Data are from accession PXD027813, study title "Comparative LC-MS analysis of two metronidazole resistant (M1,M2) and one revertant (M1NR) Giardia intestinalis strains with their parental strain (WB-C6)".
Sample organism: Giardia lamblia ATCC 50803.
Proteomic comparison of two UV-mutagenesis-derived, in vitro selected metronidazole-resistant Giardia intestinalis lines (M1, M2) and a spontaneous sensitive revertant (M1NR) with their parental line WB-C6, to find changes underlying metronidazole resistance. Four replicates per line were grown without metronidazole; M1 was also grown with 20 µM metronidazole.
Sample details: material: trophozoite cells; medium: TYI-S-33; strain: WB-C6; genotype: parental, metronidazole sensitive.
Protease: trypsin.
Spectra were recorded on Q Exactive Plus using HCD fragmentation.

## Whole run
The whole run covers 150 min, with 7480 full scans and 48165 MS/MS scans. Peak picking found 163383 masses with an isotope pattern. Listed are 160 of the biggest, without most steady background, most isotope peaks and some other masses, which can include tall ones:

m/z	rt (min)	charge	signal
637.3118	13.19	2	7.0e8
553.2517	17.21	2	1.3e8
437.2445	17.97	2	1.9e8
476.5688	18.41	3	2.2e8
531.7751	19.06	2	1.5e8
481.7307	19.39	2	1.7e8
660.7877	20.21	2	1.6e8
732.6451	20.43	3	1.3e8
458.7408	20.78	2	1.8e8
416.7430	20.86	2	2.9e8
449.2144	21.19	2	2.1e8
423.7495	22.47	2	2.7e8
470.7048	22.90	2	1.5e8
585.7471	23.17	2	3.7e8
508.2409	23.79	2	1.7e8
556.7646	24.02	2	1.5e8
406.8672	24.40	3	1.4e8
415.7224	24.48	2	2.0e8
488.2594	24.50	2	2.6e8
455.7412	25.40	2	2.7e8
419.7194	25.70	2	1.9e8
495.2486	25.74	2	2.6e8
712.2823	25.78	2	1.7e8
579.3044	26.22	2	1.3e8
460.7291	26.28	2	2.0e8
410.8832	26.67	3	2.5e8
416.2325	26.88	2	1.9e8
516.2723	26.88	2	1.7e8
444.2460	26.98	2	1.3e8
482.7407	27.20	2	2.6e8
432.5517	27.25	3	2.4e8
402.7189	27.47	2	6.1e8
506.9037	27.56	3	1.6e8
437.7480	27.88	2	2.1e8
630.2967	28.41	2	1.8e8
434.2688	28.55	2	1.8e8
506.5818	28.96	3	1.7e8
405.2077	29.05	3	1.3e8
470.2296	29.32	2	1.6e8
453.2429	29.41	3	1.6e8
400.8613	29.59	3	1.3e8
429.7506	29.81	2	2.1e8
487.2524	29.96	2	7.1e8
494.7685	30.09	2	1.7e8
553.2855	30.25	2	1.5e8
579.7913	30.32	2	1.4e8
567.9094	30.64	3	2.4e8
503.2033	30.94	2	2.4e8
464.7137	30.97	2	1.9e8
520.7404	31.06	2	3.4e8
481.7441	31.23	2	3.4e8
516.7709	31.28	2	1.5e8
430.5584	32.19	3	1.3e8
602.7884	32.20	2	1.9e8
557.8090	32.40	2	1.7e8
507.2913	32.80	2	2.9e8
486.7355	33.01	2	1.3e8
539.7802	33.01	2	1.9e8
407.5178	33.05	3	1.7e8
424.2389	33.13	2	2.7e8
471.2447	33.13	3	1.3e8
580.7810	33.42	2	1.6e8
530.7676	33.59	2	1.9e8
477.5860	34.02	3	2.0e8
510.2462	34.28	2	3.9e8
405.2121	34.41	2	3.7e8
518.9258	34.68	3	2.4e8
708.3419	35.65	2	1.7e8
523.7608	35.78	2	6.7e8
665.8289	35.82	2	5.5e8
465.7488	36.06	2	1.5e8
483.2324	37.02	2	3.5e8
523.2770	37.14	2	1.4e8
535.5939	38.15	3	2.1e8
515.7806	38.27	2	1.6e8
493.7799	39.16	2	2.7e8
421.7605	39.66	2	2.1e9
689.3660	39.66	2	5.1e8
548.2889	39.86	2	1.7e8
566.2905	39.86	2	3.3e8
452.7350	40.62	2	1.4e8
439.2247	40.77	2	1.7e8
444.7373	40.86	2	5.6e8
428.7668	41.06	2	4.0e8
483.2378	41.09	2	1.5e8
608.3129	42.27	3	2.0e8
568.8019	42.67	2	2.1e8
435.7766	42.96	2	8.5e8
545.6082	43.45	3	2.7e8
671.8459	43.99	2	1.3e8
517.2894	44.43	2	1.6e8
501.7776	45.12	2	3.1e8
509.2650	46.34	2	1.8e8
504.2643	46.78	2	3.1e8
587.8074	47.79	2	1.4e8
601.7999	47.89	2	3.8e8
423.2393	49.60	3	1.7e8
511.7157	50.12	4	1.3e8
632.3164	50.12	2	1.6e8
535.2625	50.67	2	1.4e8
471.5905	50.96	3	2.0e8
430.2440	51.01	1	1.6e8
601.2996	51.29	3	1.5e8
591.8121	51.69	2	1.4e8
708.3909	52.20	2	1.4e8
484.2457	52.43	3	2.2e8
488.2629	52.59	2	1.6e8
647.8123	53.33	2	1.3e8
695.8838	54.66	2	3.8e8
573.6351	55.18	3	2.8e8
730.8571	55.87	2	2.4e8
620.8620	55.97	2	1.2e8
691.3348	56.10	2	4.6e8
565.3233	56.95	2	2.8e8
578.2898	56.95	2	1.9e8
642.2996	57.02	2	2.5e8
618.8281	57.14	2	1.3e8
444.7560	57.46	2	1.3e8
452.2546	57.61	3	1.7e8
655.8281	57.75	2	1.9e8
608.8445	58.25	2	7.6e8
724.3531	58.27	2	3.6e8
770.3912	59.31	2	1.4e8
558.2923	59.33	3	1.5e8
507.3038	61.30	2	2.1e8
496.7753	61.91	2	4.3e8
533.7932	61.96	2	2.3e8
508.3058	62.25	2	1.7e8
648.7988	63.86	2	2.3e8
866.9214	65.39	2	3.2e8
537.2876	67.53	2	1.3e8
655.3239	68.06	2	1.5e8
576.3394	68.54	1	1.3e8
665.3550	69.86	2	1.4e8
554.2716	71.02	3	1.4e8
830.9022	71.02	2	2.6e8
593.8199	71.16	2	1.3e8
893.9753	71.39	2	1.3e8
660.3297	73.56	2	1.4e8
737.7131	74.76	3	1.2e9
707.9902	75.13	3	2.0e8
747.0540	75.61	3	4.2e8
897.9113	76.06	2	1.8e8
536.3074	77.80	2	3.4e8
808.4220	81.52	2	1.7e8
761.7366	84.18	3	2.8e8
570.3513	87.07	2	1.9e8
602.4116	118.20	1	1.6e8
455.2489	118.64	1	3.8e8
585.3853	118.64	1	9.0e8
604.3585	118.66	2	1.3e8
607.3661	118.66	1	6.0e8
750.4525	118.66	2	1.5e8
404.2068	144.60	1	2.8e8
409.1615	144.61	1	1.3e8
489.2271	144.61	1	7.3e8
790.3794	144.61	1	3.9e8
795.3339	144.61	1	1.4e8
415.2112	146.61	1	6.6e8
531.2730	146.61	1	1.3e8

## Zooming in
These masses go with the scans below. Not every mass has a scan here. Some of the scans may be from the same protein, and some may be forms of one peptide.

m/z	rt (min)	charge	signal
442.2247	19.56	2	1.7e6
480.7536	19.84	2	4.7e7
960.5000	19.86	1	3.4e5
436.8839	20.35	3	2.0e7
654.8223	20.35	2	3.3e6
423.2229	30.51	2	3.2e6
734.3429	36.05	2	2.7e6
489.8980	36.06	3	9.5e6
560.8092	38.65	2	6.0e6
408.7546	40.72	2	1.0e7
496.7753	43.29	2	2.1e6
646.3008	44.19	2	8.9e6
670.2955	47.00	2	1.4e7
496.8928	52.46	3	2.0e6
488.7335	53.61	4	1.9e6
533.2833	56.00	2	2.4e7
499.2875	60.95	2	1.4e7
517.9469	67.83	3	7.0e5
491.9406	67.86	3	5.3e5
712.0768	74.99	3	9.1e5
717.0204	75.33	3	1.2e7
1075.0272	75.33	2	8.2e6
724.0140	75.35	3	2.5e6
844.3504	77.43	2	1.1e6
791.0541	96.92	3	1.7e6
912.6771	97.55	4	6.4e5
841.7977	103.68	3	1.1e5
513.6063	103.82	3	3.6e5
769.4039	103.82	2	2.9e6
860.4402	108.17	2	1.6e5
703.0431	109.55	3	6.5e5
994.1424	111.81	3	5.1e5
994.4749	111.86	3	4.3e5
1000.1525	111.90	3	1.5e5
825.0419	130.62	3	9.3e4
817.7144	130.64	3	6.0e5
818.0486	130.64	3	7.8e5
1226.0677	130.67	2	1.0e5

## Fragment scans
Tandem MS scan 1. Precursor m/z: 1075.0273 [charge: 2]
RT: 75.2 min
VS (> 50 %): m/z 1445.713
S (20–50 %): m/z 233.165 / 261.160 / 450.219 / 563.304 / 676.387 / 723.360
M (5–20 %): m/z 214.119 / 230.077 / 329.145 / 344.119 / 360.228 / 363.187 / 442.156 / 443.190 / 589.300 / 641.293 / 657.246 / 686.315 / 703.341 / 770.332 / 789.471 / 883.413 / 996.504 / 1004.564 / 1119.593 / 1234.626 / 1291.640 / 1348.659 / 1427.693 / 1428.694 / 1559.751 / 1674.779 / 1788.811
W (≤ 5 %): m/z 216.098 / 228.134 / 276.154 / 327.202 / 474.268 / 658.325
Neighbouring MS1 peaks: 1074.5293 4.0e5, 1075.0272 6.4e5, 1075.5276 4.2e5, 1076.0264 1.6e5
Matched peaks:
ion	m/z
y2 +EK	276.154
y3 +S	363.187
y4 +S	450.219
y5 +L	563.304
y6 +I	676.387
y7 +I	789.471
y9 +SQ	1004.564
y10 +D	1119.593
y11 +D	1234.626
y12 +G	1291.640
y13 +G	1348.659
y14 +P	1445.713
y14²⁺	723.360
y15 +N	1559.751
y16 +D	1674.779
y17 +N	1788.811
b2 +FI	261.160
b3 +V	360.228
b4 +N	474.268
b5 +D	589.300
b6 +N	703.341
y14-H2O	1427.693
y14-NH3	1428.694
b6-NH3	686.315
a2	233.165
internal VN	214.119
internal SQ	216.098
internal ND	230.077
internal IVN	327.202
internal VND	329.145
internal NDN	344.119
internal PGGDD	442.156
internal VNDN	443.190
Top candidate: FIVNDNPGGDDSQIILSSEK with an M+1 precursor (confidence 99%)

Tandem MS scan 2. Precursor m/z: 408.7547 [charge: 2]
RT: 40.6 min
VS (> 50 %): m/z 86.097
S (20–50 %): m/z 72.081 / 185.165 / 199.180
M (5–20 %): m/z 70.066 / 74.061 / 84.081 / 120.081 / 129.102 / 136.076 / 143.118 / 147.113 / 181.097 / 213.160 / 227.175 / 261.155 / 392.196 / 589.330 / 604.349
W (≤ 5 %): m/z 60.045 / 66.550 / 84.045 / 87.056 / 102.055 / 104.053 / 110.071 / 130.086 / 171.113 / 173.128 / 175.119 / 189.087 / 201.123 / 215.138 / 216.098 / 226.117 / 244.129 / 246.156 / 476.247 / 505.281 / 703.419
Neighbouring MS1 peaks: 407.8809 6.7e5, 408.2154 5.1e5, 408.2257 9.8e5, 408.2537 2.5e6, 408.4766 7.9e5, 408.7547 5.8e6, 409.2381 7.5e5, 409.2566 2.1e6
Matched peaks:
ion	m/z
y1 +K	147.113
y2 +N	261.155
y3 +M	392.196
y4 +L	505.281
y5 +V	604.349
y6 +V	703.419
b2 +IV	213.160
y1-H2O	129.102
y1-NH3	130.086
y2-NH3	244.129
a2	185.165
immonium V	72.081
immonium K-NH3	84.081
immonium L/I	86.097
immonium N	87.056
immonium M	104.053
Top candidate: IVVLMNK (confidence 99%)

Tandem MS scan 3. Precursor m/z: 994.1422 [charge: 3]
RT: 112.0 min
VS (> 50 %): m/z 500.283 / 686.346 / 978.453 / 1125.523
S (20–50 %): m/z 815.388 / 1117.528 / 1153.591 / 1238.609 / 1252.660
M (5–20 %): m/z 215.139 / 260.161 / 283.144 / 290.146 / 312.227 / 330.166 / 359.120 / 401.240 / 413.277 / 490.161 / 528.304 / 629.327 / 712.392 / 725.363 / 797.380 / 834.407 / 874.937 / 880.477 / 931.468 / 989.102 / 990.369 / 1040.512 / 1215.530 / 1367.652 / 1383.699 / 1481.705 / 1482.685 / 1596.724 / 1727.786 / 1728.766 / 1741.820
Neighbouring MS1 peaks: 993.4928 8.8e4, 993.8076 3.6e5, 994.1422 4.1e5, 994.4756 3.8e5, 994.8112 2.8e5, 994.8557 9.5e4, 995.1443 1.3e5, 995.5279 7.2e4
Matched peaks:
ion	m/z
y2 +DR	290.146
y4 +PI	500.283
y5 +E	629.327
y6 +G	686.346
y7 +E	815.388
y8 +Y	978.453
y9 +F	1125.523
y10 +I	1238.609
y11 +E	1367.652
y13 +GG	1481.705
y14 +D	1596.724
y15 +M	1727.786
b3 +VVL	312.227
b4 +T	413.277
b5 +D	528.304
b7 +PS	712.392
b9 +PA	880.477
b10 +C(cam)	1040.512
b11 +I	1153.591
b12 +V	1252.660
b13 +M	1383.699
b17	1741.820
y7-H2O	797.380
internal LT	215.139
internal LTD	330.166
internal DGGE	359.120
Top candidate: VVLTDPSPAC(cam)IVMDGGEIFYEGEPIDR with an M+1 precursor (confidence 99%)

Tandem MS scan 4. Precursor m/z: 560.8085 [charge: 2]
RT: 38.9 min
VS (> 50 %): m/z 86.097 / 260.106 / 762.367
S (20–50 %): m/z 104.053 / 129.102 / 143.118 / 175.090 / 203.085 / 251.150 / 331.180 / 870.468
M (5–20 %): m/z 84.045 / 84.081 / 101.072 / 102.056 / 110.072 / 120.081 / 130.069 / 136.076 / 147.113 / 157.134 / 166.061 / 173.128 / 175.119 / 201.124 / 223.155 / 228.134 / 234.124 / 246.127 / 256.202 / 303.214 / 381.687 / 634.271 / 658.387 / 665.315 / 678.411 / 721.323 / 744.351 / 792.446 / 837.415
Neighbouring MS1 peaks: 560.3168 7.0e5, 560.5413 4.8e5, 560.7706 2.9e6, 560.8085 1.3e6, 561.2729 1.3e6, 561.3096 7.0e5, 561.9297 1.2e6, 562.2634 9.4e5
Matched peaks:
ion	m/z
y1 +R	175.119
y6	658.387
y8 +PD	870.468
b2 +LH	251.150
a2	223.155
immonium L/I	86.097
immonium H	110.072
Top candidate: LHPDGVDIVR (confidence 60%)

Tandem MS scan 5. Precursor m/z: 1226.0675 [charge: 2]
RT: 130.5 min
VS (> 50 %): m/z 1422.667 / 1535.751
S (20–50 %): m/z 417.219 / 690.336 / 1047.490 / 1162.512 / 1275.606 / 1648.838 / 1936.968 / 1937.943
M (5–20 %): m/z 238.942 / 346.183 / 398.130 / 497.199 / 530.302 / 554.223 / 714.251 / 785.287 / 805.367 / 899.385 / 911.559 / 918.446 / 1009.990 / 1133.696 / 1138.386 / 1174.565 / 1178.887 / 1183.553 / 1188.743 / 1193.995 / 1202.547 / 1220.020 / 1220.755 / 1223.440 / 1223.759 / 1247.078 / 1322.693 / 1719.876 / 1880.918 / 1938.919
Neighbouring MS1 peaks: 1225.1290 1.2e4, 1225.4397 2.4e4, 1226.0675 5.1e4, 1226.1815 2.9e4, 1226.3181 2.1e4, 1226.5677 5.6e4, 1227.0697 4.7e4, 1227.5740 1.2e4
Matched peaks:
ion	m/z
y3 +GNR	346.183
y4 +A	417.219
y5 +I	530.302
y6 +C(cam)	690.336
y7 +D	805.367
y8 +I	918.446
y9 +E	1047.490
y10 +D	1162.512
y11 +I	1275.606
y12 +F	1422.667
y13 +L	1535.751
y14 +I	1648.838
y15 +A	1719.876
y18-NH3²⁺	1009.990
b4-H2O	398.130
b5-H2O	497.199
b6-H2O	554.223
b7-H2O	714.251
b8-H2O	785.287
Top candidate: ENDGVGC(cam)AILFIDEIDC(cam)IAGNR (confidence 99%)

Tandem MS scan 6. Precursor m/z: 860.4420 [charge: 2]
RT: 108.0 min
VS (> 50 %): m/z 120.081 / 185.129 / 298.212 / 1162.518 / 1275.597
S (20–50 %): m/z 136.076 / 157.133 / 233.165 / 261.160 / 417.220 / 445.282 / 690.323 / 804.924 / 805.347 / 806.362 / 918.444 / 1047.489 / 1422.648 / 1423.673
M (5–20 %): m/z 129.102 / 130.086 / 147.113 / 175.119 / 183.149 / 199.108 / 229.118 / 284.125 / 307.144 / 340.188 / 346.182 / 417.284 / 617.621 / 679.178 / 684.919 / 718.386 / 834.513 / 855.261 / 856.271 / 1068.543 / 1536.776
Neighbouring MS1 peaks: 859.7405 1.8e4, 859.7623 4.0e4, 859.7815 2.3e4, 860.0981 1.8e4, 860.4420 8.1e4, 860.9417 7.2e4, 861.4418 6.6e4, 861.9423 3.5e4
Compared with scan 5, the neutral mass is about 731.25 Da lighter. Recurring here: that scan's y3, y4, y6, y8, y9, y10, y11 and y12.
Matched peaks:
ion	m/z
y1 +R	175.119
y3 +GN	346.182
y4 +A	417.220
y6 +C(cam)I	690.323
y7 +D	805.347
y8 +I	918.444
y9 +E	1047.489
y10 +D	1162.518
y11 +I	1275.597
y12 +F	1422.648
b2 +AI	185.129
b3 +L	298.212
b4 +F	445.282
a2	157.133
a4	417.284
internal ID	229.118
internal LF-CO	233.165
internal LF	261.160
immonium F	120.081
Top candidate: AILFIDEIDC(cam)IAGNR (confidence 99%)

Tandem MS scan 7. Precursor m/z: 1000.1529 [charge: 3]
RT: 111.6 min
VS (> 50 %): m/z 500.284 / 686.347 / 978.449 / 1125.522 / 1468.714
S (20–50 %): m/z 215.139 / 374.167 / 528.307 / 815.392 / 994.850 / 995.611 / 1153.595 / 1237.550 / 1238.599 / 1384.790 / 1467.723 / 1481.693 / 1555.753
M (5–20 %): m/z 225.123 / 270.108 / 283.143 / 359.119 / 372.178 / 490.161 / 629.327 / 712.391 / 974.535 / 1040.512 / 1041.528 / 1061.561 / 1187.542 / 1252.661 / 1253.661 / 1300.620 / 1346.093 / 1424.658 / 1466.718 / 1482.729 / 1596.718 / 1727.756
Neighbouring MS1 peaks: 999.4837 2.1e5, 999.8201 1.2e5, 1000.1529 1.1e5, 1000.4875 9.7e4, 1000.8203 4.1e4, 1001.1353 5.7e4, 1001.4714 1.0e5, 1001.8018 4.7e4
Matched peaks:
ion	m/z
y4	500.284
y5 +E	629.327
y6 +G	686.347
y7 +E	815.392
y8 +Y	978.449
y9 +F	1125.522
y10 +I	1238.599
y12 +GE	1424.658
y13 +G	1481.693
y14 +D	1596.718
b5	528.307
b7 +PS	712.391
b10 +PAC(cam)	1040.512
b11 +I	1153.595
b12 +V	1252.661
internal LT	215.139
internal DGGE	359.119
b12 isotope	1253.661
Top candidate: VVLTDPSPAC(cam)IVM(ox)DGGEIFYEGEPIDR with an M+3 precursor (confidence 90%)

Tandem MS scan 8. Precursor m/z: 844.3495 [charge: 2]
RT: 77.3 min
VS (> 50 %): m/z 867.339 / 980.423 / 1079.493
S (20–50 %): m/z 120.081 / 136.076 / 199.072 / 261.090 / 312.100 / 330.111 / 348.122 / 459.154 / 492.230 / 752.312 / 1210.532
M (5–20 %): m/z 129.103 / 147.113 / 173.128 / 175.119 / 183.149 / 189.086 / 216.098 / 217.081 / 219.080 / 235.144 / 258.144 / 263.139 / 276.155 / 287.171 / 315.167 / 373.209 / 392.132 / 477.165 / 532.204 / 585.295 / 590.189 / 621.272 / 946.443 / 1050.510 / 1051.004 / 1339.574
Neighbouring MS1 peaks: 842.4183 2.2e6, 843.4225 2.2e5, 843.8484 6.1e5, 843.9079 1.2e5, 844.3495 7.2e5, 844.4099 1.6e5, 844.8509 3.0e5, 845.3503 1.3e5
Matched peaks:
ion	m/z
y1 +K	147.113
y2 +E	276.155
y4 +SE	492.230
y5 +E	621.272
y6 +M	752.312
y7 +D	867.339
y8 +L	980.423
y9 +V	1079.493
y10 +M	1210.532
y11 +E	1339.574
b2 +ES	217.081
b3 +M	348.122
b4 +E	477.165
y1-H2O	129.103
y2-H2O	258.144
b2-H2O	199.072
b3-H2O	330.111
b4-H2O	459.154
b5-H2O	590.189
a2	189.086
internal SM	219.080
internal ME	261.090
internal MEM	392.132
Top candidate: ESMEMVLDMESEEK with an M+1 precursor (confidence 99%)

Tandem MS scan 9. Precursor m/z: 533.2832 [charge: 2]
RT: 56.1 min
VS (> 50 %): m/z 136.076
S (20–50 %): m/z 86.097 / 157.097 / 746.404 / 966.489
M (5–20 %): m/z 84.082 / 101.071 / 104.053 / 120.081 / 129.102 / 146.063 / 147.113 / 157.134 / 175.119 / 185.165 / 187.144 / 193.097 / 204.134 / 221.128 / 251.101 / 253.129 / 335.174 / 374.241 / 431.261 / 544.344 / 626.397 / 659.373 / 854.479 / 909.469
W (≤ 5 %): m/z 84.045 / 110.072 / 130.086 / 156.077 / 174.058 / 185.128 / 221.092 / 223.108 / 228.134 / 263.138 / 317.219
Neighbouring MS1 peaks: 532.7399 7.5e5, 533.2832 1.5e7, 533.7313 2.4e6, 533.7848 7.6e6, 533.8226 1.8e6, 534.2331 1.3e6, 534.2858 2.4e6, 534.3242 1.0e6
Matched peaks:
ion	m/z
y1 +K	147.113
y2 +G	204.134
y3 +L	317.219
y4 +G	374.241
y5 +G	431.261
y6 +L	544.344
y7 +D	659.373
y8 +S	746.404
y9 +Y	909.469
y10 +G	966.489
b2 +VG	157.097
y1-NH3	130.086
a2	129.102
internal GY-CO	193.097
internal GY	221.092
internal YS-CO	223.108
internal LGG	228.134
internal YS	251.101
immonium K-NH3	84.082
immonium L/I	86.097
immonium Y	136.076
Top candidate: VGYSDLGGLGK (confidence 99%)

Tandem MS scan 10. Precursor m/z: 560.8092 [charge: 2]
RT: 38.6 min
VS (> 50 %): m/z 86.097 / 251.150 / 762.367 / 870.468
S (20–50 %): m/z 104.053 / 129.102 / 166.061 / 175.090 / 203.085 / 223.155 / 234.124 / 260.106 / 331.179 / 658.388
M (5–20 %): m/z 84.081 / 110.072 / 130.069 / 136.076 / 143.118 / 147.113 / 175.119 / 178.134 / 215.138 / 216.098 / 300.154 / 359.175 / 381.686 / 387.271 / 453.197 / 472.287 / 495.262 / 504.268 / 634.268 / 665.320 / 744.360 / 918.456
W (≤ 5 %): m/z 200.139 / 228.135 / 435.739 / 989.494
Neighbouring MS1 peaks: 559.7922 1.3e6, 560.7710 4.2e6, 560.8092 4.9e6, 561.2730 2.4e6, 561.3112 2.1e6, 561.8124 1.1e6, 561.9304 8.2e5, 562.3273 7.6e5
Matched peaks:
ion	m/z
y1 +R	175.119
y3 +IV	387.271
y6 +GVD	658.388
y8 +PD	870.468
y8²⁺	435.739
y9²⁺ +H	504.268
b2 +LH	251.150
y9-H2O²⁺	495.262
a2	223.155
immonium L/I	86.097
immonium H	110.072
Top candidate: LHPDGVDIVR (confidence 80%)

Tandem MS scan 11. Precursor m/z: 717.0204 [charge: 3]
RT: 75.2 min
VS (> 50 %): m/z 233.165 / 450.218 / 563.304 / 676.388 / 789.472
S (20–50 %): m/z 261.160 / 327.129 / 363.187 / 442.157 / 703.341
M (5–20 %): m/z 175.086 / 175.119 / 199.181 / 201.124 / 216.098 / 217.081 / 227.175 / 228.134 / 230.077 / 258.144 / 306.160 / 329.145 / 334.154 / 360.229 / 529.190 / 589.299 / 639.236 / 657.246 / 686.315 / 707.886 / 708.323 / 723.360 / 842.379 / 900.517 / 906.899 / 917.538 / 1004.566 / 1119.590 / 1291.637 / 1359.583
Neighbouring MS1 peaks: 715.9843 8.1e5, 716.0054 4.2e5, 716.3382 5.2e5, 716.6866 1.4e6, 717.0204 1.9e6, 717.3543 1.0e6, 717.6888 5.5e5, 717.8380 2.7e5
Matched peaks:
ion	m/z
y3 +SEK	363.187
y4 +S	450.218
y5 +L	563.304
y6 +I	676.388
y7 +I	789.472
y8 +Q	917.538
y9 +S	1004.566
y10 +D	1119.590
y12 +GD	1291.637
y14²⁺ +PG	723.360
b2 +FI	261.160
b3 +V	360.229
b5 +ND	589.299
b6 +N	703.341
b13	1359.583
y2-H2O	258.144
b6-NH3	686.315
a2	233.165
internal II-CO	199.181
internal LS	201.124
internal SQ	216.098
internal SE	217.081
internal II	227.175
internal ND	230.077
internal DNP	327.129
internal VND	329.145
internal PGGDD	442.157
internal PGGDDS	529.190
Top candidate: FIVNDNPGGDDSQIILSSEK with an M+1 precursor (confidence 99%)

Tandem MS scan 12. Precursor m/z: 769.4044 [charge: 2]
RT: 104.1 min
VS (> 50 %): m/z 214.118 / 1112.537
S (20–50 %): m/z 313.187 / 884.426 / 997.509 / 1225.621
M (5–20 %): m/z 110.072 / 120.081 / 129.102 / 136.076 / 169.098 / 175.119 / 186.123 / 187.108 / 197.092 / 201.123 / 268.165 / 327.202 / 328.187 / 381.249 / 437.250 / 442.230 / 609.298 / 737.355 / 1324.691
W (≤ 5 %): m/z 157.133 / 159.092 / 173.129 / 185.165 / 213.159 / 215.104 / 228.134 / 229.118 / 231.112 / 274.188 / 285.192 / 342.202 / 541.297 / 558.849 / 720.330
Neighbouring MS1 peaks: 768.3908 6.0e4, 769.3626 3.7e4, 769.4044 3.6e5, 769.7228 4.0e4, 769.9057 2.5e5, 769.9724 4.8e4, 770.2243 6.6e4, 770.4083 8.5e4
Matched peaks:
ion	m/z
y1 +R	175.119
y2 +V	274.188
y3 +Y	437.250
y5 +GD	609.298
y6 +Q	737.355
y7 +F	884.426
y8 +L	997.509
y9 +D	1112.537
y10 +L	1225.621
y11 +V	1324.691
b2 +VN	214.118
b3 +V	313.187
b5 +LD	541.297
y6-NH3	720.330
b2-NH3	197.092
a2	186.123
a3	285.192
internal VL-CO	185.165
internal LD-CO	201.123
internal VL	213.159
internal LD	229.118
internal NVL	327.202
internal VLD	328.187
internal LDL	342.202
internal NVLD	442.230
immonium F	120.081
immonium Y	136.076
Top candidate: VNVLDLFQGDYVR (confidence 99%)

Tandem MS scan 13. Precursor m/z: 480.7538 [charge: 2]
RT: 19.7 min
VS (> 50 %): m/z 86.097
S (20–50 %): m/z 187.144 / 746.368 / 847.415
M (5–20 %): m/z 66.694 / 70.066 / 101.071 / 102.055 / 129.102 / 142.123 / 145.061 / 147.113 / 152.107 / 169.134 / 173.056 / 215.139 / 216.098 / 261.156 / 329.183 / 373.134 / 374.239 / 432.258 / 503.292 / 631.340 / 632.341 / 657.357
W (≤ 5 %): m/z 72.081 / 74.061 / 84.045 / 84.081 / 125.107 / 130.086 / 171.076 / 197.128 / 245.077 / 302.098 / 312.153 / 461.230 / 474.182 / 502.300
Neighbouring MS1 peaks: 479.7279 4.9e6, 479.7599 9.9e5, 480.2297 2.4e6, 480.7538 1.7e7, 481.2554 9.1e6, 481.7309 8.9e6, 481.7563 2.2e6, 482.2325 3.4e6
Matched peaks:
ion	m/z
y1 +K	147.113
y2 +N	261.156
y3 +L	374.239
y4 +Q	502.300
y5 +E	631.340
y6 +D	746.368
y7 +T	847.415
b2 +LT	215.139
y1-H2O	129.102
y1-NH3	130.086
b2-H2O	197.128
b3-H2O	312.153
a2	187.144
internal DE	245.077
internal DEQ	373.134
internal TDEQ	474.182
immonium T	74.061
immonium E-H2O	84.045
immonium K-NH3	84.081
immonium L/I	86.097
immonium Q	101.071
immonium E	102.055
Top candidate: LTDEQLNK (confidence 99%)
Probable second peptide in the scan: SGADEASGLR/2 at m/z 481.73, with b2 145.061, b3 216.098, y4 432.258, y5 503.292, y6 632.341

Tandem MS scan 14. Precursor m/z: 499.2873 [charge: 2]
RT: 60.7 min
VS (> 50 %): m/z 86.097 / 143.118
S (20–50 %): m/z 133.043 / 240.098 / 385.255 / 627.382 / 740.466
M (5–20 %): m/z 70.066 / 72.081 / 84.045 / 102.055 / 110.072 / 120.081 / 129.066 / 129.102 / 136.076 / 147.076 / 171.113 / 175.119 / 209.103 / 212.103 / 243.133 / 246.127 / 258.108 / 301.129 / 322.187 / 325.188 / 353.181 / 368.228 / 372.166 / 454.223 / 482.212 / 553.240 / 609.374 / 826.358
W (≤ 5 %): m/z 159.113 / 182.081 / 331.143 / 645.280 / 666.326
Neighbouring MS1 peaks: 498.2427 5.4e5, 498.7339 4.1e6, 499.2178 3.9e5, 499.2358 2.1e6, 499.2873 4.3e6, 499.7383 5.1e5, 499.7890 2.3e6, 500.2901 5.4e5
Matched peaks:
ion	m/z
y1 +R	175.119
y3 +PL	385.255
y5 +EL	627.382
y6 +I	740.466
b2 +EQ	258.108
y3-NH3	368.228
y5-H2O	609.374
b2-H2O	240.098
b3-H2O	353.181
a1	102.055
internal IE	243.133
immonium P	70.066
immonium E-H2O	84.045
immonium L/I	86.097
Top candidate: EQIELPLR (confidence 98%)

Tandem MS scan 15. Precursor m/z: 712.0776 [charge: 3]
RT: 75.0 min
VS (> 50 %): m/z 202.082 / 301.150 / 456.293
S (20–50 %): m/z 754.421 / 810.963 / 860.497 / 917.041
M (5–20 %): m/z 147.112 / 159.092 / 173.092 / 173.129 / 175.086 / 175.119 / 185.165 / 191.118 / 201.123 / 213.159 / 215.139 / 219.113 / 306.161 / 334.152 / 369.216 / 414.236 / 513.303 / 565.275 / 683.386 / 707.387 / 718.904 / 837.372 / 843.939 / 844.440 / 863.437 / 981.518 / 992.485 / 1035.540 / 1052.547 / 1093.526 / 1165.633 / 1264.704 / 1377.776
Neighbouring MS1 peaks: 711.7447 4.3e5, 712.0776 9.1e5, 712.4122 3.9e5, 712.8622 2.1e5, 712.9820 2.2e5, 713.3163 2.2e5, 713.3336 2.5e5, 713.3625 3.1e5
Matched peaks:
ion	m/z
y1 +R	175.119
y4 +PAL	456.293
y11	1264.704
y12²⁺ +T	683.386
y13²⁺ +A	718.904
y14²⁺ +A	754.421
y15²⁺ +L	810.963
y16²⁺ +V	860.497
y17²⁺ +I	917.041
b2 +SN	202.082
b3 +V	301.150
b4 +I	414.236
b5 +V	513.303
internal AT	173.092
internal VI-CO	185.165
internal VI	213.159
Top candidate: SNVIVLAATNRPNVIDPALR with an M+1 precursor (confidence 99%)

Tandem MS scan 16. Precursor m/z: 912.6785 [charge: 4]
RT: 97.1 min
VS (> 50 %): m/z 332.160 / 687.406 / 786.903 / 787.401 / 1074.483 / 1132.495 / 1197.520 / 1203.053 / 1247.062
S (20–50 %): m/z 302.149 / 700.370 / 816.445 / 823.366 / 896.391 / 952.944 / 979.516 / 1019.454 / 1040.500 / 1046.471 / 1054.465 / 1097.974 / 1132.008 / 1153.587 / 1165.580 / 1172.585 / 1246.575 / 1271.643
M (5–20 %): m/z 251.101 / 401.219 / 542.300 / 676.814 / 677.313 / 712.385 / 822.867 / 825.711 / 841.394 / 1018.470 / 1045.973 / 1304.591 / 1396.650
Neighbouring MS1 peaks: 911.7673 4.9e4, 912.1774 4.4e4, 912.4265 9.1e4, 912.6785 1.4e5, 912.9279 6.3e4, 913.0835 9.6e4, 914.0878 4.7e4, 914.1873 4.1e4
Matched peaks:
ion	m/z
y6	841.394
y11²⁺	676.814
y13²⁺ +YE	822.867
y14²⁺ +F	896.391
y15²⁺ +I	952.944
y17²⁺ +GE	1045.973
y18²⁺ +G	1074.483
y19²⁺ +D	1132.008
y20²⁺ +M	1197.520
y21²⁺ +V	1247.062
b7	712.385
b10 +PAC(cam)	1040.500
b11 +I	1153.587
y11²⁺ isotope	677.313
y13²⁺ isotope	823.366
y17²⁺ isotope	1046.471
Top candidate: VVLTDPSPAC(cam)IVMDGGEIFYEGEPIDRDEHER with an M+2 precursor (confidence 90%)

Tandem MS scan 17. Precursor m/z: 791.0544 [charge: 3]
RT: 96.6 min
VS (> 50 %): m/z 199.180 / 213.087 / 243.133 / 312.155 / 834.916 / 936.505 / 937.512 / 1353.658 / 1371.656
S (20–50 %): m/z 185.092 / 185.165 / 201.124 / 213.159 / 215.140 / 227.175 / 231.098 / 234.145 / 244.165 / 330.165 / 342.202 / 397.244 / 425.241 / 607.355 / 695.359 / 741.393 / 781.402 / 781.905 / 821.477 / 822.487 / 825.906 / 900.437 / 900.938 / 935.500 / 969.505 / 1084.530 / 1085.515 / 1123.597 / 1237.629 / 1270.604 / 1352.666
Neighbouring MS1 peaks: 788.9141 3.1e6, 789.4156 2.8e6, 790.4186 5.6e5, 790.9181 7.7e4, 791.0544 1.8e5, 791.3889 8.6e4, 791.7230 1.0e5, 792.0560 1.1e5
Matched peaks:
ion	m/z
y7	741.393
y9 +DI	969.505
y10 +D	1084.530
y11 +W	1270.604
y12 +T	1371.656
y15²⁺ +PTV	834.916
y16²⁺ +M	900.437
b2 +ET	231.098
b3 +V	330.165
y12-H2O	1353.658
y15-H2O²⁺	825.906
b2-H2O	213.087
b3-H2O	312.155
b4-H2O	425.241
internal VI-CO	185.165
internal TV	201.124
internal VI	213.159
internal IE-CO	215.140
internal IE	243.133
internal VIE	342.202
y16²⁺ isotope	900.938
Top candidate: ETVIEMPTVTWDDIGGLEHTK (confidence 90%)

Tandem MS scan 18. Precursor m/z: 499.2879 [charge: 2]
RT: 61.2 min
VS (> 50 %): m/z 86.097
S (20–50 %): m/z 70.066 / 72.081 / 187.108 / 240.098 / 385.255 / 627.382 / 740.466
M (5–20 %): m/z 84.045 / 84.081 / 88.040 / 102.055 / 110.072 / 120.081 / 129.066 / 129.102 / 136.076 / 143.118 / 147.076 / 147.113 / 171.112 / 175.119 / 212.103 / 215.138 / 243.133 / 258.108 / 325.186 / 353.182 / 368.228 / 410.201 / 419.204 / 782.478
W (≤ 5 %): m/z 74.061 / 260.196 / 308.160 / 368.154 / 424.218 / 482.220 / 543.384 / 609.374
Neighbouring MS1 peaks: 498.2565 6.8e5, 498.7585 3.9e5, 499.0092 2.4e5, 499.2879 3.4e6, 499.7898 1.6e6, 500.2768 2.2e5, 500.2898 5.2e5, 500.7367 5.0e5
Same precursor as scan 14. The peaks in common include scan 14's b2, y1, y3, y5 and y6.
Matched peaks:
ion	m/z
y1 +R	175.119
y3 +PL	385.255
y5 +EL	627.382
y6 +I	740.466
b2 +EQ	258.108
y3-NH3	368.228
y5-H2O	609.374
b2-H2O	240.098
b3-H2O	353.182
b4-H2O	482.220
a1	102.055
internal IE-CO	215.138
internal IE	243.133
immonium P	70.066
immonium E-H2O	84.045
immonium L/I	86.097
Top candidate: EQIELPLR (confidence 99%)

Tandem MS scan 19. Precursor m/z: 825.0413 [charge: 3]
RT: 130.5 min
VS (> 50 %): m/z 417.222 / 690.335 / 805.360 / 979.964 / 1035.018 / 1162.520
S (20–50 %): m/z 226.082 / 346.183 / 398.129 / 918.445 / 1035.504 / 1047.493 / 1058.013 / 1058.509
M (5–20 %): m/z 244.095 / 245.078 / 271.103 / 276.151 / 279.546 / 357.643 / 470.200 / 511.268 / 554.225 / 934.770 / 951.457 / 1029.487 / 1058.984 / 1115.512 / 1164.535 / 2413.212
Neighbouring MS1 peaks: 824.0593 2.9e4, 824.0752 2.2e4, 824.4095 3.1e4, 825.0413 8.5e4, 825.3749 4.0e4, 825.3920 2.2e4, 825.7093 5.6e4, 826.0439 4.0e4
Relative to scan 5, this peptide measures about 21.98 Da heavier. Shared peaks include scan 5's y3, y4, y6, y7, y8 and y9.
Matched peaks:
ion	m/z
y3 +GNR	346.183
y4 +A	417.222
y6 +C(cam)I	690.335
y7 +D	805.360
y8 +I	918.445
y9 +E	1047.493
y16²⁺	951.457
y17²⁺ +G	979.964
y19²⁺ +GV	1058.013
y20²⁺ +D	1115.512
b2 +EN	244.095
b10	1029.487
b2-H2O	226.082
b4-H2O	398.129
b6-H2O	554.225
y19²⁺ isotope	1058.509
Top candidate: ENDGVGC(cam)AILFIDEIDC(cam)IAGNR, carrying a sodium ion in place of a proton (+21.982 Da) at an undetermined site (confidence 90%)

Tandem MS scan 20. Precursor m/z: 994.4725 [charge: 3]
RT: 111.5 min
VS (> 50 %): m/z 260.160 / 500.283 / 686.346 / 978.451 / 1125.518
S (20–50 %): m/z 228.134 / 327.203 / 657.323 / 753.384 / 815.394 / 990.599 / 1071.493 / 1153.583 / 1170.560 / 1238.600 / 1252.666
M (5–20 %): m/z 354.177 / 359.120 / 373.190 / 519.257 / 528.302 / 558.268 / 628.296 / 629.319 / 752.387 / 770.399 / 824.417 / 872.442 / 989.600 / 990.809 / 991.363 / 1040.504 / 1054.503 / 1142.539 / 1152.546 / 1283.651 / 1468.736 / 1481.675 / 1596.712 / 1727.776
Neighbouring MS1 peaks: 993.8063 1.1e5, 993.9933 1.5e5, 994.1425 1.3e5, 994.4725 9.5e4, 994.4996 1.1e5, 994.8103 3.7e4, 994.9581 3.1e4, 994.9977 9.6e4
Matched peaks:
ion	m/z
y4	500.283
y5 +E	629.319
y6 +G	686.346
y7 +E	815.394
y8 +Y	978.451
y9 +F	1125.518
y10 +I	1238.600
y13 +GGE	1481.675
y14 +D	1596.712
b5	528.302
b10	1040.504
b11 +I	1153.583
b12 +V	1252.666
internal DGGE	359.120
internal C(cam)IV	373.190
Top candidate: VVLTDPSPAC(cam)IVMDGGEIFYEGEPIDR with an M+2 precursor (confidence 90%)

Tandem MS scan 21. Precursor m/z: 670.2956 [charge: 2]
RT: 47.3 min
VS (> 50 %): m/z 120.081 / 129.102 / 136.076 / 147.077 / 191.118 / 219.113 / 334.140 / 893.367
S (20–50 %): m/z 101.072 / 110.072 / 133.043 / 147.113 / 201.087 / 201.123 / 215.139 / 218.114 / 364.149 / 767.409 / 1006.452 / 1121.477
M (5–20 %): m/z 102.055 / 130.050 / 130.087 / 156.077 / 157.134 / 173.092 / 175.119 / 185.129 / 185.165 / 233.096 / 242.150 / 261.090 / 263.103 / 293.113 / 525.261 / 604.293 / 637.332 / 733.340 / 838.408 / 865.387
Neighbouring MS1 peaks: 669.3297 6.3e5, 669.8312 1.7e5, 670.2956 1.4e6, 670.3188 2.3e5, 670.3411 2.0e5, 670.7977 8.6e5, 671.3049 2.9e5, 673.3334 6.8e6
Matched peaks:
ion	m/z
y1 +K	147.113
y5	604.293
y6 +E	733.340
y7 +C(cam)	893.367
y8 +I	1006.452
y9 +D	1121.477
b2 +AF	219.113
b3 +D	334.140
y1-H2O	129.102
y1-NH3	130.087
a2	191.118
internal EA-CO	173.092
internal EA	201.087
internal FD	263.103
immonium Q	101.072
immonium E	102.055
immonium F	120.081
immonium C(cam)	133.043
Top candidate: AFDIC(cam)EQEAEK (confidence 99%)

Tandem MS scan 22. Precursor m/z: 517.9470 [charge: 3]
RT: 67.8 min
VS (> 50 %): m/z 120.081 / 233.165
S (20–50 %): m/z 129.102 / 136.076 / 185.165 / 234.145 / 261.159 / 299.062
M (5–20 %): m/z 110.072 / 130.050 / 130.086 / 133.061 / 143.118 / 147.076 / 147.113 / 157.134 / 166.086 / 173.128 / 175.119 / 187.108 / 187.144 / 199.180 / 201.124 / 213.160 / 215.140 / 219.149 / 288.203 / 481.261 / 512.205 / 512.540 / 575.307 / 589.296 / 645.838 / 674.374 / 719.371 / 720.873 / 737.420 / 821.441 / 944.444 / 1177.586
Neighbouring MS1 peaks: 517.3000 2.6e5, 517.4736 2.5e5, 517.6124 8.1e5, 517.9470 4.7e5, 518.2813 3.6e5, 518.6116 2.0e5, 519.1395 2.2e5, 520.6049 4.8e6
Matched peaks:
ion	m/z
y1 +K	147.113
y2 +S	234.145
y7	737.420
y9²⁺ +SH	481.261
y11 +TD	1177.586
y11²⁺	589.296
y12²⁺ +I	645.838
y13²⁺ +F	719.371
b2 +IF	261.159
y1-H2O	129.102
y1-NH3	130.086
y4-NH3²⁺	201.124
a2	233.165
internal IT-CO	187.144
internal IT	215.140
immonium H	110.072
immonium F	120.081
Top candidate: IFITDSHFTAAISK with an M+1 precursor (confidence 99%)

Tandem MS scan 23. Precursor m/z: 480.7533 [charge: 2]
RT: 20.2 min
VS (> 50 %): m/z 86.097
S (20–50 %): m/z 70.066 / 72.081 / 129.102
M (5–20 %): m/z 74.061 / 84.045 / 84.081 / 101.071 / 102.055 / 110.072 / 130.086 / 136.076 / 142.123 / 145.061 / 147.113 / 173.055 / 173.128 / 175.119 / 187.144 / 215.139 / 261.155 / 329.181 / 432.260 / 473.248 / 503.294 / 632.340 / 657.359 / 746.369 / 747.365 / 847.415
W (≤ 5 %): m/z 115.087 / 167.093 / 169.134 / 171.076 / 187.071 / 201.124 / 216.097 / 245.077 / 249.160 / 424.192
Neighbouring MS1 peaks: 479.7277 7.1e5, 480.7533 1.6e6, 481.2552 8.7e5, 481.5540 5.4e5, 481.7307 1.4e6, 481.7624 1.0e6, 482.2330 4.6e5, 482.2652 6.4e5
The same precursor as scan 13. Recurring here: that scan's b2, y1, y2, y6 and y7.
Matched peaks:
ion	m/z
y1 +K	147.113
y2 +N	261.155
y6	746.369
y7 +T	847.415
b2 +LT	215.139
y1-H2O	129.102
y1-NH3	130.086
a2	187.144
immonium T	74.061
immonium E-H2O	84.045
immonium K-NH3	84.081
immonium L/I	86.097
immonium Q	101.071
immonium E	102.055
Top candidate: LTDEQLNK (confidence 50%); else ITEENINK (confidence 45%)
More than one peptide fits the precursor and some of the fragments.

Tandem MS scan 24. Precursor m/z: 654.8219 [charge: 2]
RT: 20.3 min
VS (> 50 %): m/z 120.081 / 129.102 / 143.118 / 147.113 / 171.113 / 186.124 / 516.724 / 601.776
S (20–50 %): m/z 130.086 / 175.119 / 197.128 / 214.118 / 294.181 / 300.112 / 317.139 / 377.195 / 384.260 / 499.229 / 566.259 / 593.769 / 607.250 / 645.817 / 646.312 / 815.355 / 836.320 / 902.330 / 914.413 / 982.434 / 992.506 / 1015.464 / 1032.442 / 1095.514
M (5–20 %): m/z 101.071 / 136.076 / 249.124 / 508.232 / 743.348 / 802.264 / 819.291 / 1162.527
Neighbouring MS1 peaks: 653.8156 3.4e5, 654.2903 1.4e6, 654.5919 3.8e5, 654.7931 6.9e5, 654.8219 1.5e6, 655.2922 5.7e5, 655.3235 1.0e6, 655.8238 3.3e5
Matched peaks:
ion	m/z
y1 +K	147.113
y2 +F	294.181
y9	992.506
b2 +C(cam)R	317.139
b6	743.348
b8 +GN	914.413
b9 +T	1015.464
b9²⁺	508.232
b10 +F	1162.527
y1-H2O	129.102
y1-NH3	130.086
b2-NH3	300.112
b9-H2O²⁺	499.229
parent-H2O²⁺	645.817
parent-NH3²⁺	646.312
immonium F	120.081
Top candidate: C(cam)RPVTEGNTFK (confidence 99%)

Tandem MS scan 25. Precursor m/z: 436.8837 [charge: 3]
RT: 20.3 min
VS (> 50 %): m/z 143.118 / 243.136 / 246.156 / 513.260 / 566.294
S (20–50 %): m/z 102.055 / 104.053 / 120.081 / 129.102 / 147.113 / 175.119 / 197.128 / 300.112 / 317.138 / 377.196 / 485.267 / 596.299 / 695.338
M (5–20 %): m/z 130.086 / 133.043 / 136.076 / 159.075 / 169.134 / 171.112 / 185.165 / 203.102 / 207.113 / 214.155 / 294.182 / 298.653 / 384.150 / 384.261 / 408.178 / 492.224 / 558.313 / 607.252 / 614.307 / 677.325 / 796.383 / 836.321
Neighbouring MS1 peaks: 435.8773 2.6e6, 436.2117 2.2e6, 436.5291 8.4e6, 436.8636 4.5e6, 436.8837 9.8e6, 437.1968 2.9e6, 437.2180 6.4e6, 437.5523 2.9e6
The same neutral mass as scan 24, in a different charge state and at about the same time. Recurring here: scan 24's b2, y1 and y2.
Matched peaks:
ion	m/z
y1 +K	147.113
y2 +F	294.182
y5 +GNT	566.294
y6 +E	695.338
y7 +T	796.383
b2 +C(cam)R	317.138
b2²⁺	159.075
b4 +PV	513.260
b5 +T	614.307
y1-H2O	129.102
y1-NH3	130.086
y6-H2O	677.325
b2-NH3	300.112
b5-H2O	596.299
b5-H2O²⁺	298.653
a1	133.043
a4	485.267
internal PV-CO	169.134
internal PV	197.128
immonium E	102.055
immonium F	120.081
Top candidate: C(cam)RPVTEGNTFK (confidence 99%)

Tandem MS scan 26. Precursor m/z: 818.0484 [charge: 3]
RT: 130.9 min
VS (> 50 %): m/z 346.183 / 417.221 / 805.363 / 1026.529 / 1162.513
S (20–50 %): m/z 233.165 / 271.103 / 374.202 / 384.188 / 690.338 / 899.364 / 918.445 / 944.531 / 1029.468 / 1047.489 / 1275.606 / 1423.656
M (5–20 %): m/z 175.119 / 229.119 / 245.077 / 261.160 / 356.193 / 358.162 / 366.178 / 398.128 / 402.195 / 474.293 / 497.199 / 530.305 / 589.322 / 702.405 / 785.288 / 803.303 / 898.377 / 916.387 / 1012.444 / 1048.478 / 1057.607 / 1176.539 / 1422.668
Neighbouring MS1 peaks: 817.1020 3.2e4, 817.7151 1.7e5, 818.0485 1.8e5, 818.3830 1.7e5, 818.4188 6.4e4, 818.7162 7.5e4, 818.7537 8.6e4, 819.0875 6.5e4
Matched peaks:
ion	m/z
y1 +R	175.119
y3 +GN	346.183
y4 +A	417.221
y5 +I	530.305
y6 +C(cam)	690.338
y7 +D	805.363
y8 +I	918.445
y9 +E	1047.489
y10 +D	1162.513
y11 +I	1275.606
y12 +F	1422.668
b8	803.303
b9 +I	916.387
b10 +L	1029.468
b11 +F	1176.539
b4-H2O	398.128
b5-H2O	497.199
b8-H2O	785.288
b9-H2O	898.377
b9-NH3	899.364
b10-NH3	1012.444
internal ID	229.119
internal LF-CO	233.165
internal DE	245.077
internal LF	261.160
internal IAGN	356.193
internal IDE	358.162
Top candidate: ENDGVGC(cam)AILFIDEIDC(cam)IAGNR with an M+1 precursor (confidence 99%)

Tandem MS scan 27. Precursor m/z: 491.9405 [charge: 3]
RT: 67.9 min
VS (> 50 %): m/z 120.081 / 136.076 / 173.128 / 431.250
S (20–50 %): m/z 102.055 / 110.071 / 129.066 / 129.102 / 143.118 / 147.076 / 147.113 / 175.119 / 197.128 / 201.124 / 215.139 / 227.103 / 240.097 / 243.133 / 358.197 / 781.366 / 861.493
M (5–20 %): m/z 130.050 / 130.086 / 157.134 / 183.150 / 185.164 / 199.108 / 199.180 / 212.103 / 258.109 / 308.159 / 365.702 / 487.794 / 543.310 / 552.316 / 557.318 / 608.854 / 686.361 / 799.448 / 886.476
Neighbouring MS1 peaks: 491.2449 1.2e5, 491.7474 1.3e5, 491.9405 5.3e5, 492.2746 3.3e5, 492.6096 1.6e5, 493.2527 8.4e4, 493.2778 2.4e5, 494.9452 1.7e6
Matched peaks:
ion	m/z
y3 +PEL	358.197
y7	861.493
y7²⁺	431.250
y8²⁺ +L	487.794
y9²⁺ +E	552.316
y10²⁺ +I	608.854
b2 +EQ	258.109
y2-H2O	243.133
y9-H2O²⁺	543.310
b2-H2O	240.097
a1	102.055
immonium H	110.071
Top candidate: EQIELPLRHPEL (confidence 90%)

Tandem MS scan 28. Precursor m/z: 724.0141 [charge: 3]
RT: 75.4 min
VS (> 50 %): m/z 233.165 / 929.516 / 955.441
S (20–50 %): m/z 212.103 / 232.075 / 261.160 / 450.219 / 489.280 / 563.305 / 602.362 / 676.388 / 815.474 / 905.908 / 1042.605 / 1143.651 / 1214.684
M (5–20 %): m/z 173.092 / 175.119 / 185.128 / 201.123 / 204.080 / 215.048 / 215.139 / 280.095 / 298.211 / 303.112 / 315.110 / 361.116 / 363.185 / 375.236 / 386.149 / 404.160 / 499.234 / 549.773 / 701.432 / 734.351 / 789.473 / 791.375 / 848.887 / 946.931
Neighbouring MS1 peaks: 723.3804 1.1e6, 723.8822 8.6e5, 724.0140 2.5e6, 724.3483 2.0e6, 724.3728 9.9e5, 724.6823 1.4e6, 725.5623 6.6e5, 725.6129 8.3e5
Matched peaks:
ion	m/z
y3 +SEK	363.185
y4 +S	450.219
y5 +L	563.305
y6 +I	676.388
y7 +I	789.473
y14²⁺	734.351
y15²⁺ +N	791.375
y16²⁺ +D	848.887
y17²⁺ +N	905.908
y18²⁺ +V	955.441
b2 +FI	261.160
y3-H2O²⁺	173.092
y18-NH3²⁺	946.931
a2	233.165
internal LS	201.123
internal NP	212.103
Top candidate: FIVNDNPGGDDSQIILSSEK with a sodium ion in place of a proton (+21.982 Da); the site is not settled (confidence 90%)

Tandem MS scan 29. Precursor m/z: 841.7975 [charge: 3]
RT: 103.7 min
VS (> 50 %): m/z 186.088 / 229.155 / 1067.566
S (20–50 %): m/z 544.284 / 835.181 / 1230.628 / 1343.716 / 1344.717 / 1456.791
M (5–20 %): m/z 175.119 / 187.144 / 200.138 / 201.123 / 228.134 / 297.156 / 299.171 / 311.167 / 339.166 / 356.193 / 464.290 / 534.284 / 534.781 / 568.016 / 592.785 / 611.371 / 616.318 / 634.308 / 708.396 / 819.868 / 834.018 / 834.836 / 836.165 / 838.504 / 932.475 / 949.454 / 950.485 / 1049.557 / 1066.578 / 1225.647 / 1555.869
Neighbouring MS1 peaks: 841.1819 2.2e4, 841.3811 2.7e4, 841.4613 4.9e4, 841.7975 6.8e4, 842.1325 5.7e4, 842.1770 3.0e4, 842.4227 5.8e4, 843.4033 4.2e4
Matched peaks:
ion	m/z
y4	544.284
y9	1067.566
y9²⁺	534.284
y10 +Y	1230.628
y11 +L	1343.716
y12 +I	1456.791
y13 +V	1555.869
b2 +AN	186.088
b3 +L	299.171
b4 +G	356.193
b11	1066.578
b4-NH3	339.166
b10-NH3	950.485
b11-NH3	1049.557
internal NL-CO	200.138
internal NL	228.134
internal PAQ	297.156
y9²⁺ isotope	534.781
y11 isotope	1344.717
Top candidate: ANLGVNLGDIVILYPAQNLPYHK with an M+1 precursor (confidence 90%)

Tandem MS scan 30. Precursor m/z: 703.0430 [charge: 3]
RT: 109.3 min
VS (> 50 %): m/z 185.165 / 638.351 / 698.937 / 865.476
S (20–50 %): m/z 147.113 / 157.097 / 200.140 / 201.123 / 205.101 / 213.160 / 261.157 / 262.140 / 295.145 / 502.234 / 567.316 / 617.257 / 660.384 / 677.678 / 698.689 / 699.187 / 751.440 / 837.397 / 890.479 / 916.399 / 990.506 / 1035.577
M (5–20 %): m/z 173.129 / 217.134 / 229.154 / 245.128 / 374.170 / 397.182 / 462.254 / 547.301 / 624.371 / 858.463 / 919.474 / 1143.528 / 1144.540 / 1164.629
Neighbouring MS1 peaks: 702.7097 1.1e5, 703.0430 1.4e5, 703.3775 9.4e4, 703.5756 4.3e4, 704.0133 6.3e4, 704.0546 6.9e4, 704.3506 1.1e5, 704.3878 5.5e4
Matched peaks:
ion	m/z
y1 +K	147.113
y5	567.316
y6 +A	638.351
y7 +I	751.440
y8 +N	865.476
y10 +GL	1035.577
y11 +E	1164.629
b2 +VI	213.160
y2-NH3	229.154
a2	185.165
internal PFE	374.170
internal PFEQ	502.234
internal PFEQD	617.257
Top candidate: VIPFEQDLEGLNIAGYTVK with an M+1 precursor (confidence 90%)

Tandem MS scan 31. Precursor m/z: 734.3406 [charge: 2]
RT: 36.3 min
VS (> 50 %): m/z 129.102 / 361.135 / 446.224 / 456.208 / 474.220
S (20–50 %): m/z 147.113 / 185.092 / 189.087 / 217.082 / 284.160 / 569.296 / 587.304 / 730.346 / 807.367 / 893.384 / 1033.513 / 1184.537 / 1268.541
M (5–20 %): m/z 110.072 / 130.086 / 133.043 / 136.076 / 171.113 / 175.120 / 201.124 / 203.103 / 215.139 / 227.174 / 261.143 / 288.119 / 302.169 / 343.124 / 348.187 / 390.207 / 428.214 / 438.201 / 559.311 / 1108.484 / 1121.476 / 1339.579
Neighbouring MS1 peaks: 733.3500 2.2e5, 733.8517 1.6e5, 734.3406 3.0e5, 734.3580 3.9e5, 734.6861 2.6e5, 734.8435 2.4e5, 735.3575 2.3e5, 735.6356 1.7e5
Matched peaks:
ion	m/z
y1 +K	147.113
y7	893.384
y10 +FDI	1268.541
y11 +A	1339.579
b9	1121.476
y1-H2O	129.102
y1-NH3	130.086
immonium C(cam)	133.043
Top candidate: KAFDIC(cam)EQEAEK (confidence 90%)

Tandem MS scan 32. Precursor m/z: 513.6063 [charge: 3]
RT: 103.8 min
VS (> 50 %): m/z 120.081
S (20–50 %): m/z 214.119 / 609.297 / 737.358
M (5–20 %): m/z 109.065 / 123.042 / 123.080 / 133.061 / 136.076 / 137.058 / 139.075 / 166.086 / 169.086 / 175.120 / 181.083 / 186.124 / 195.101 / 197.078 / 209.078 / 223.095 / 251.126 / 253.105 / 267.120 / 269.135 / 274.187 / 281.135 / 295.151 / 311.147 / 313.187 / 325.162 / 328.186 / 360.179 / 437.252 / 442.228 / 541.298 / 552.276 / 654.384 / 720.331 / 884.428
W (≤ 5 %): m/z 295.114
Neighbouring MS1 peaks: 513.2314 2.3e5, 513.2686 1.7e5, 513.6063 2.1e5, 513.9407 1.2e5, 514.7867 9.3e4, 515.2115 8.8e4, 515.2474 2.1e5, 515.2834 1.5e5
Matched peaks:
ion	m/z
y1 +R	175.120
y2 +V	274.187
y3 +Y	437.252
y4 +D	552.276
y5 +G	609.297
y6 +Q	737.358
y7 +F	884.428
b2 +VN	214.119
b3 +V	313.187
b5 +LD	541.298
b6 +L	654.384
y6-NH3	720.331
y6-H2O²⁺	360.179
a2	186.124
internal VLD	328.186
internal NVLD	442.228
immonium F	120.081
immonium Y	136.076
Top candidate: VNVLDLFQGDYVR with an M+1 precursor (confidence 99%)

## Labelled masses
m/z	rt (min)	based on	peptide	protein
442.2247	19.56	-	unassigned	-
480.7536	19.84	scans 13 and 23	LTDEQLNK	AAA family ATPase (A8BUY7)
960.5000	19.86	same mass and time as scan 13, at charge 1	LTDEQLNK	AAA family ATPase (A8BUY7)
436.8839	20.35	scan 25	C(cam)RPVTEGNTFK	AAA family ATPase (A8BUY7)
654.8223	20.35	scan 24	C(cam)RPVTEGNTFK	AAA family ATPase (A8BUY7)
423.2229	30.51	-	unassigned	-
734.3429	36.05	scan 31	KAFDIC(cam)EQEAEK	AAA family ATPase (A8BUY7)
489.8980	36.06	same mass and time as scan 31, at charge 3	KAFDIC(cam)EQEAEK	AAA family ATPase (A8BUY7)
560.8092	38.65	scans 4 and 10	LHPDGVDIVR (uncertain)	AAA family ATPase (A8BUY7), if the peptide is right
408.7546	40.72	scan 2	IVVLMNK	AAA family ATPase (A8BUY7)
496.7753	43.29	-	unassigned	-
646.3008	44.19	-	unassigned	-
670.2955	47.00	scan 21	AFDIC(cam)EQEAEK	AAA family ATPase (A8BUY7)
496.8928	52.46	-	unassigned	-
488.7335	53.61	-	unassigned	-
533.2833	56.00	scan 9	VGYSDLGGLGK	AAA family ATPase (A8BUY7)
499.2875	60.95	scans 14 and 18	EQIELPLR	AAA family ATPase (A8BUY7)
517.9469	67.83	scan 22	IFITDSHFTAAISK with an M+1 precursor	AAA family ATPase (A8BUY7)
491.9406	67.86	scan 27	EQIELPLRHPEL	AAA family ATPase (A8BUY7)
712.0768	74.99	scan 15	SNVIVLAATNRPNVIDPALR with an M+1 precursor	AAA family ATPase (A8BUY7)
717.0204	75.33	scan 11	FIVNDNPGGDDSQIILSSEK with an M+1 precursor	AAA family ATPase (A8BUY7)
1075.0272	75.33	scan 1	FIVNDNPGGDDSQIILSSEK with an M+1 precursor	AAA family ATPase (A8BUY7)
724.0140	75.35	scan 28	FIVNDNPGGDDSQIILSSEK and a sodium ion in place of a proton (+21.982 Da), position not fixed by the fragments	AAA family ATPase (A8BUY7)
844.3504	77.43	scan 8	ESMEMVLDMESEEK with an M+1 precursor	AAA family ATPase (A8BUY7)
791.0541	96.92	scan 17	ETVIEMPTVTWDDIGGLEHTK	AAA family ATPase (A8BUY7)
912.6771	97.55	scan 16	VVLTDPSPAC(cam)IVMDGGEIFYEGEPIDRDEHER with an M+2 precursor	AAA family ATPase (A8BUY7)
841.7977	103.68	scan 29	ANLGVNLGDIVILYPAQNLPYHK with an M+1 precursor	AAA family ATPase (A8BUY7)
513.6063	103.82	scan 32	VNVLDLFQGDYVR with an M+1 precursor	AAA family ATPase (A8BUY7)
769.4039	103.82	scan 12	VNVLDLFQGDYVR	AAA family ATPase (A8BUY7)
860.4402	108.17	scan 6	AILFIDEIDC(cam)IAGNR	AAA family ATPase (A8BUY7)
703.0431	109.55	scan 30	VIPFEQDLEGLNIAGYTVK with an M+1 precursor	AAA family ATPase (A8BUY7)
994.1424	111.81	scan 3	VVLTDPSPAC(cam)IVMDGGEIFYEGEPIDR with an M+1 precursor	AAA family ATPase (A8BUY7)
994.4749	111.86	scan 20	VVLTDPSPAC(cam)IVMDGGEIFYEGEPIDR with an M+2 precursor	AAA family ATPase (A8BUY7)
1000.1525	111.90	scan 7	VVLTDPSPAC(cam)IVM(ox)DGGEIFYEGEPIDR with an M+3 precursor	AAA family ATPase (A8BUY7)
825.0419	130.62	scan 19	ENDGVGC(cam)AILFIDEIDC(cam)IAGNR, carrying a sodium ion in place of a proton (+21.982 Da) at an undetermined site	AAA family ATPase (A8BUY7)
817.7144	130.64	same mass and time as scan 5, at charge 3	ENDGVGC(cam)AILFIDEIDC(cam)IAGNR	AAA family ATPase (A8BUY7)
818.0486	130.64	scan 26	ENDGVGC(cam)AILFIDEIDC(cam)IAGNR with an M+1 precursor	AAA family ATPase (A8BUY7)
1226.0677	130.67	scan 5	ENDGVGC(cam)AILFIDEIDC(cam)IAGNR	AAA family ATPase (A8BUY7)

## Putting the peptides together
- Scans 1, 2, 3, 5, 6, 7, 8, 9, 11, 12, 13, 14, 15, 16, 17, 18, 19, 20, 21, 22, 24, 25, 26, 27, 28, 29, 30, 31 and 32: 20 peptides of AAA family ATPase (GL50803_0016867, A8BUY7). These scans cover residues 14-46, 68-74, 78-100, 104-122, 154-164, 180-211, 216-226, 233-244, 303-314, 318-339, 365-384, 452-487 and 495-515 of its 870 residues. Scans 4, 10 and 23 may belong here too.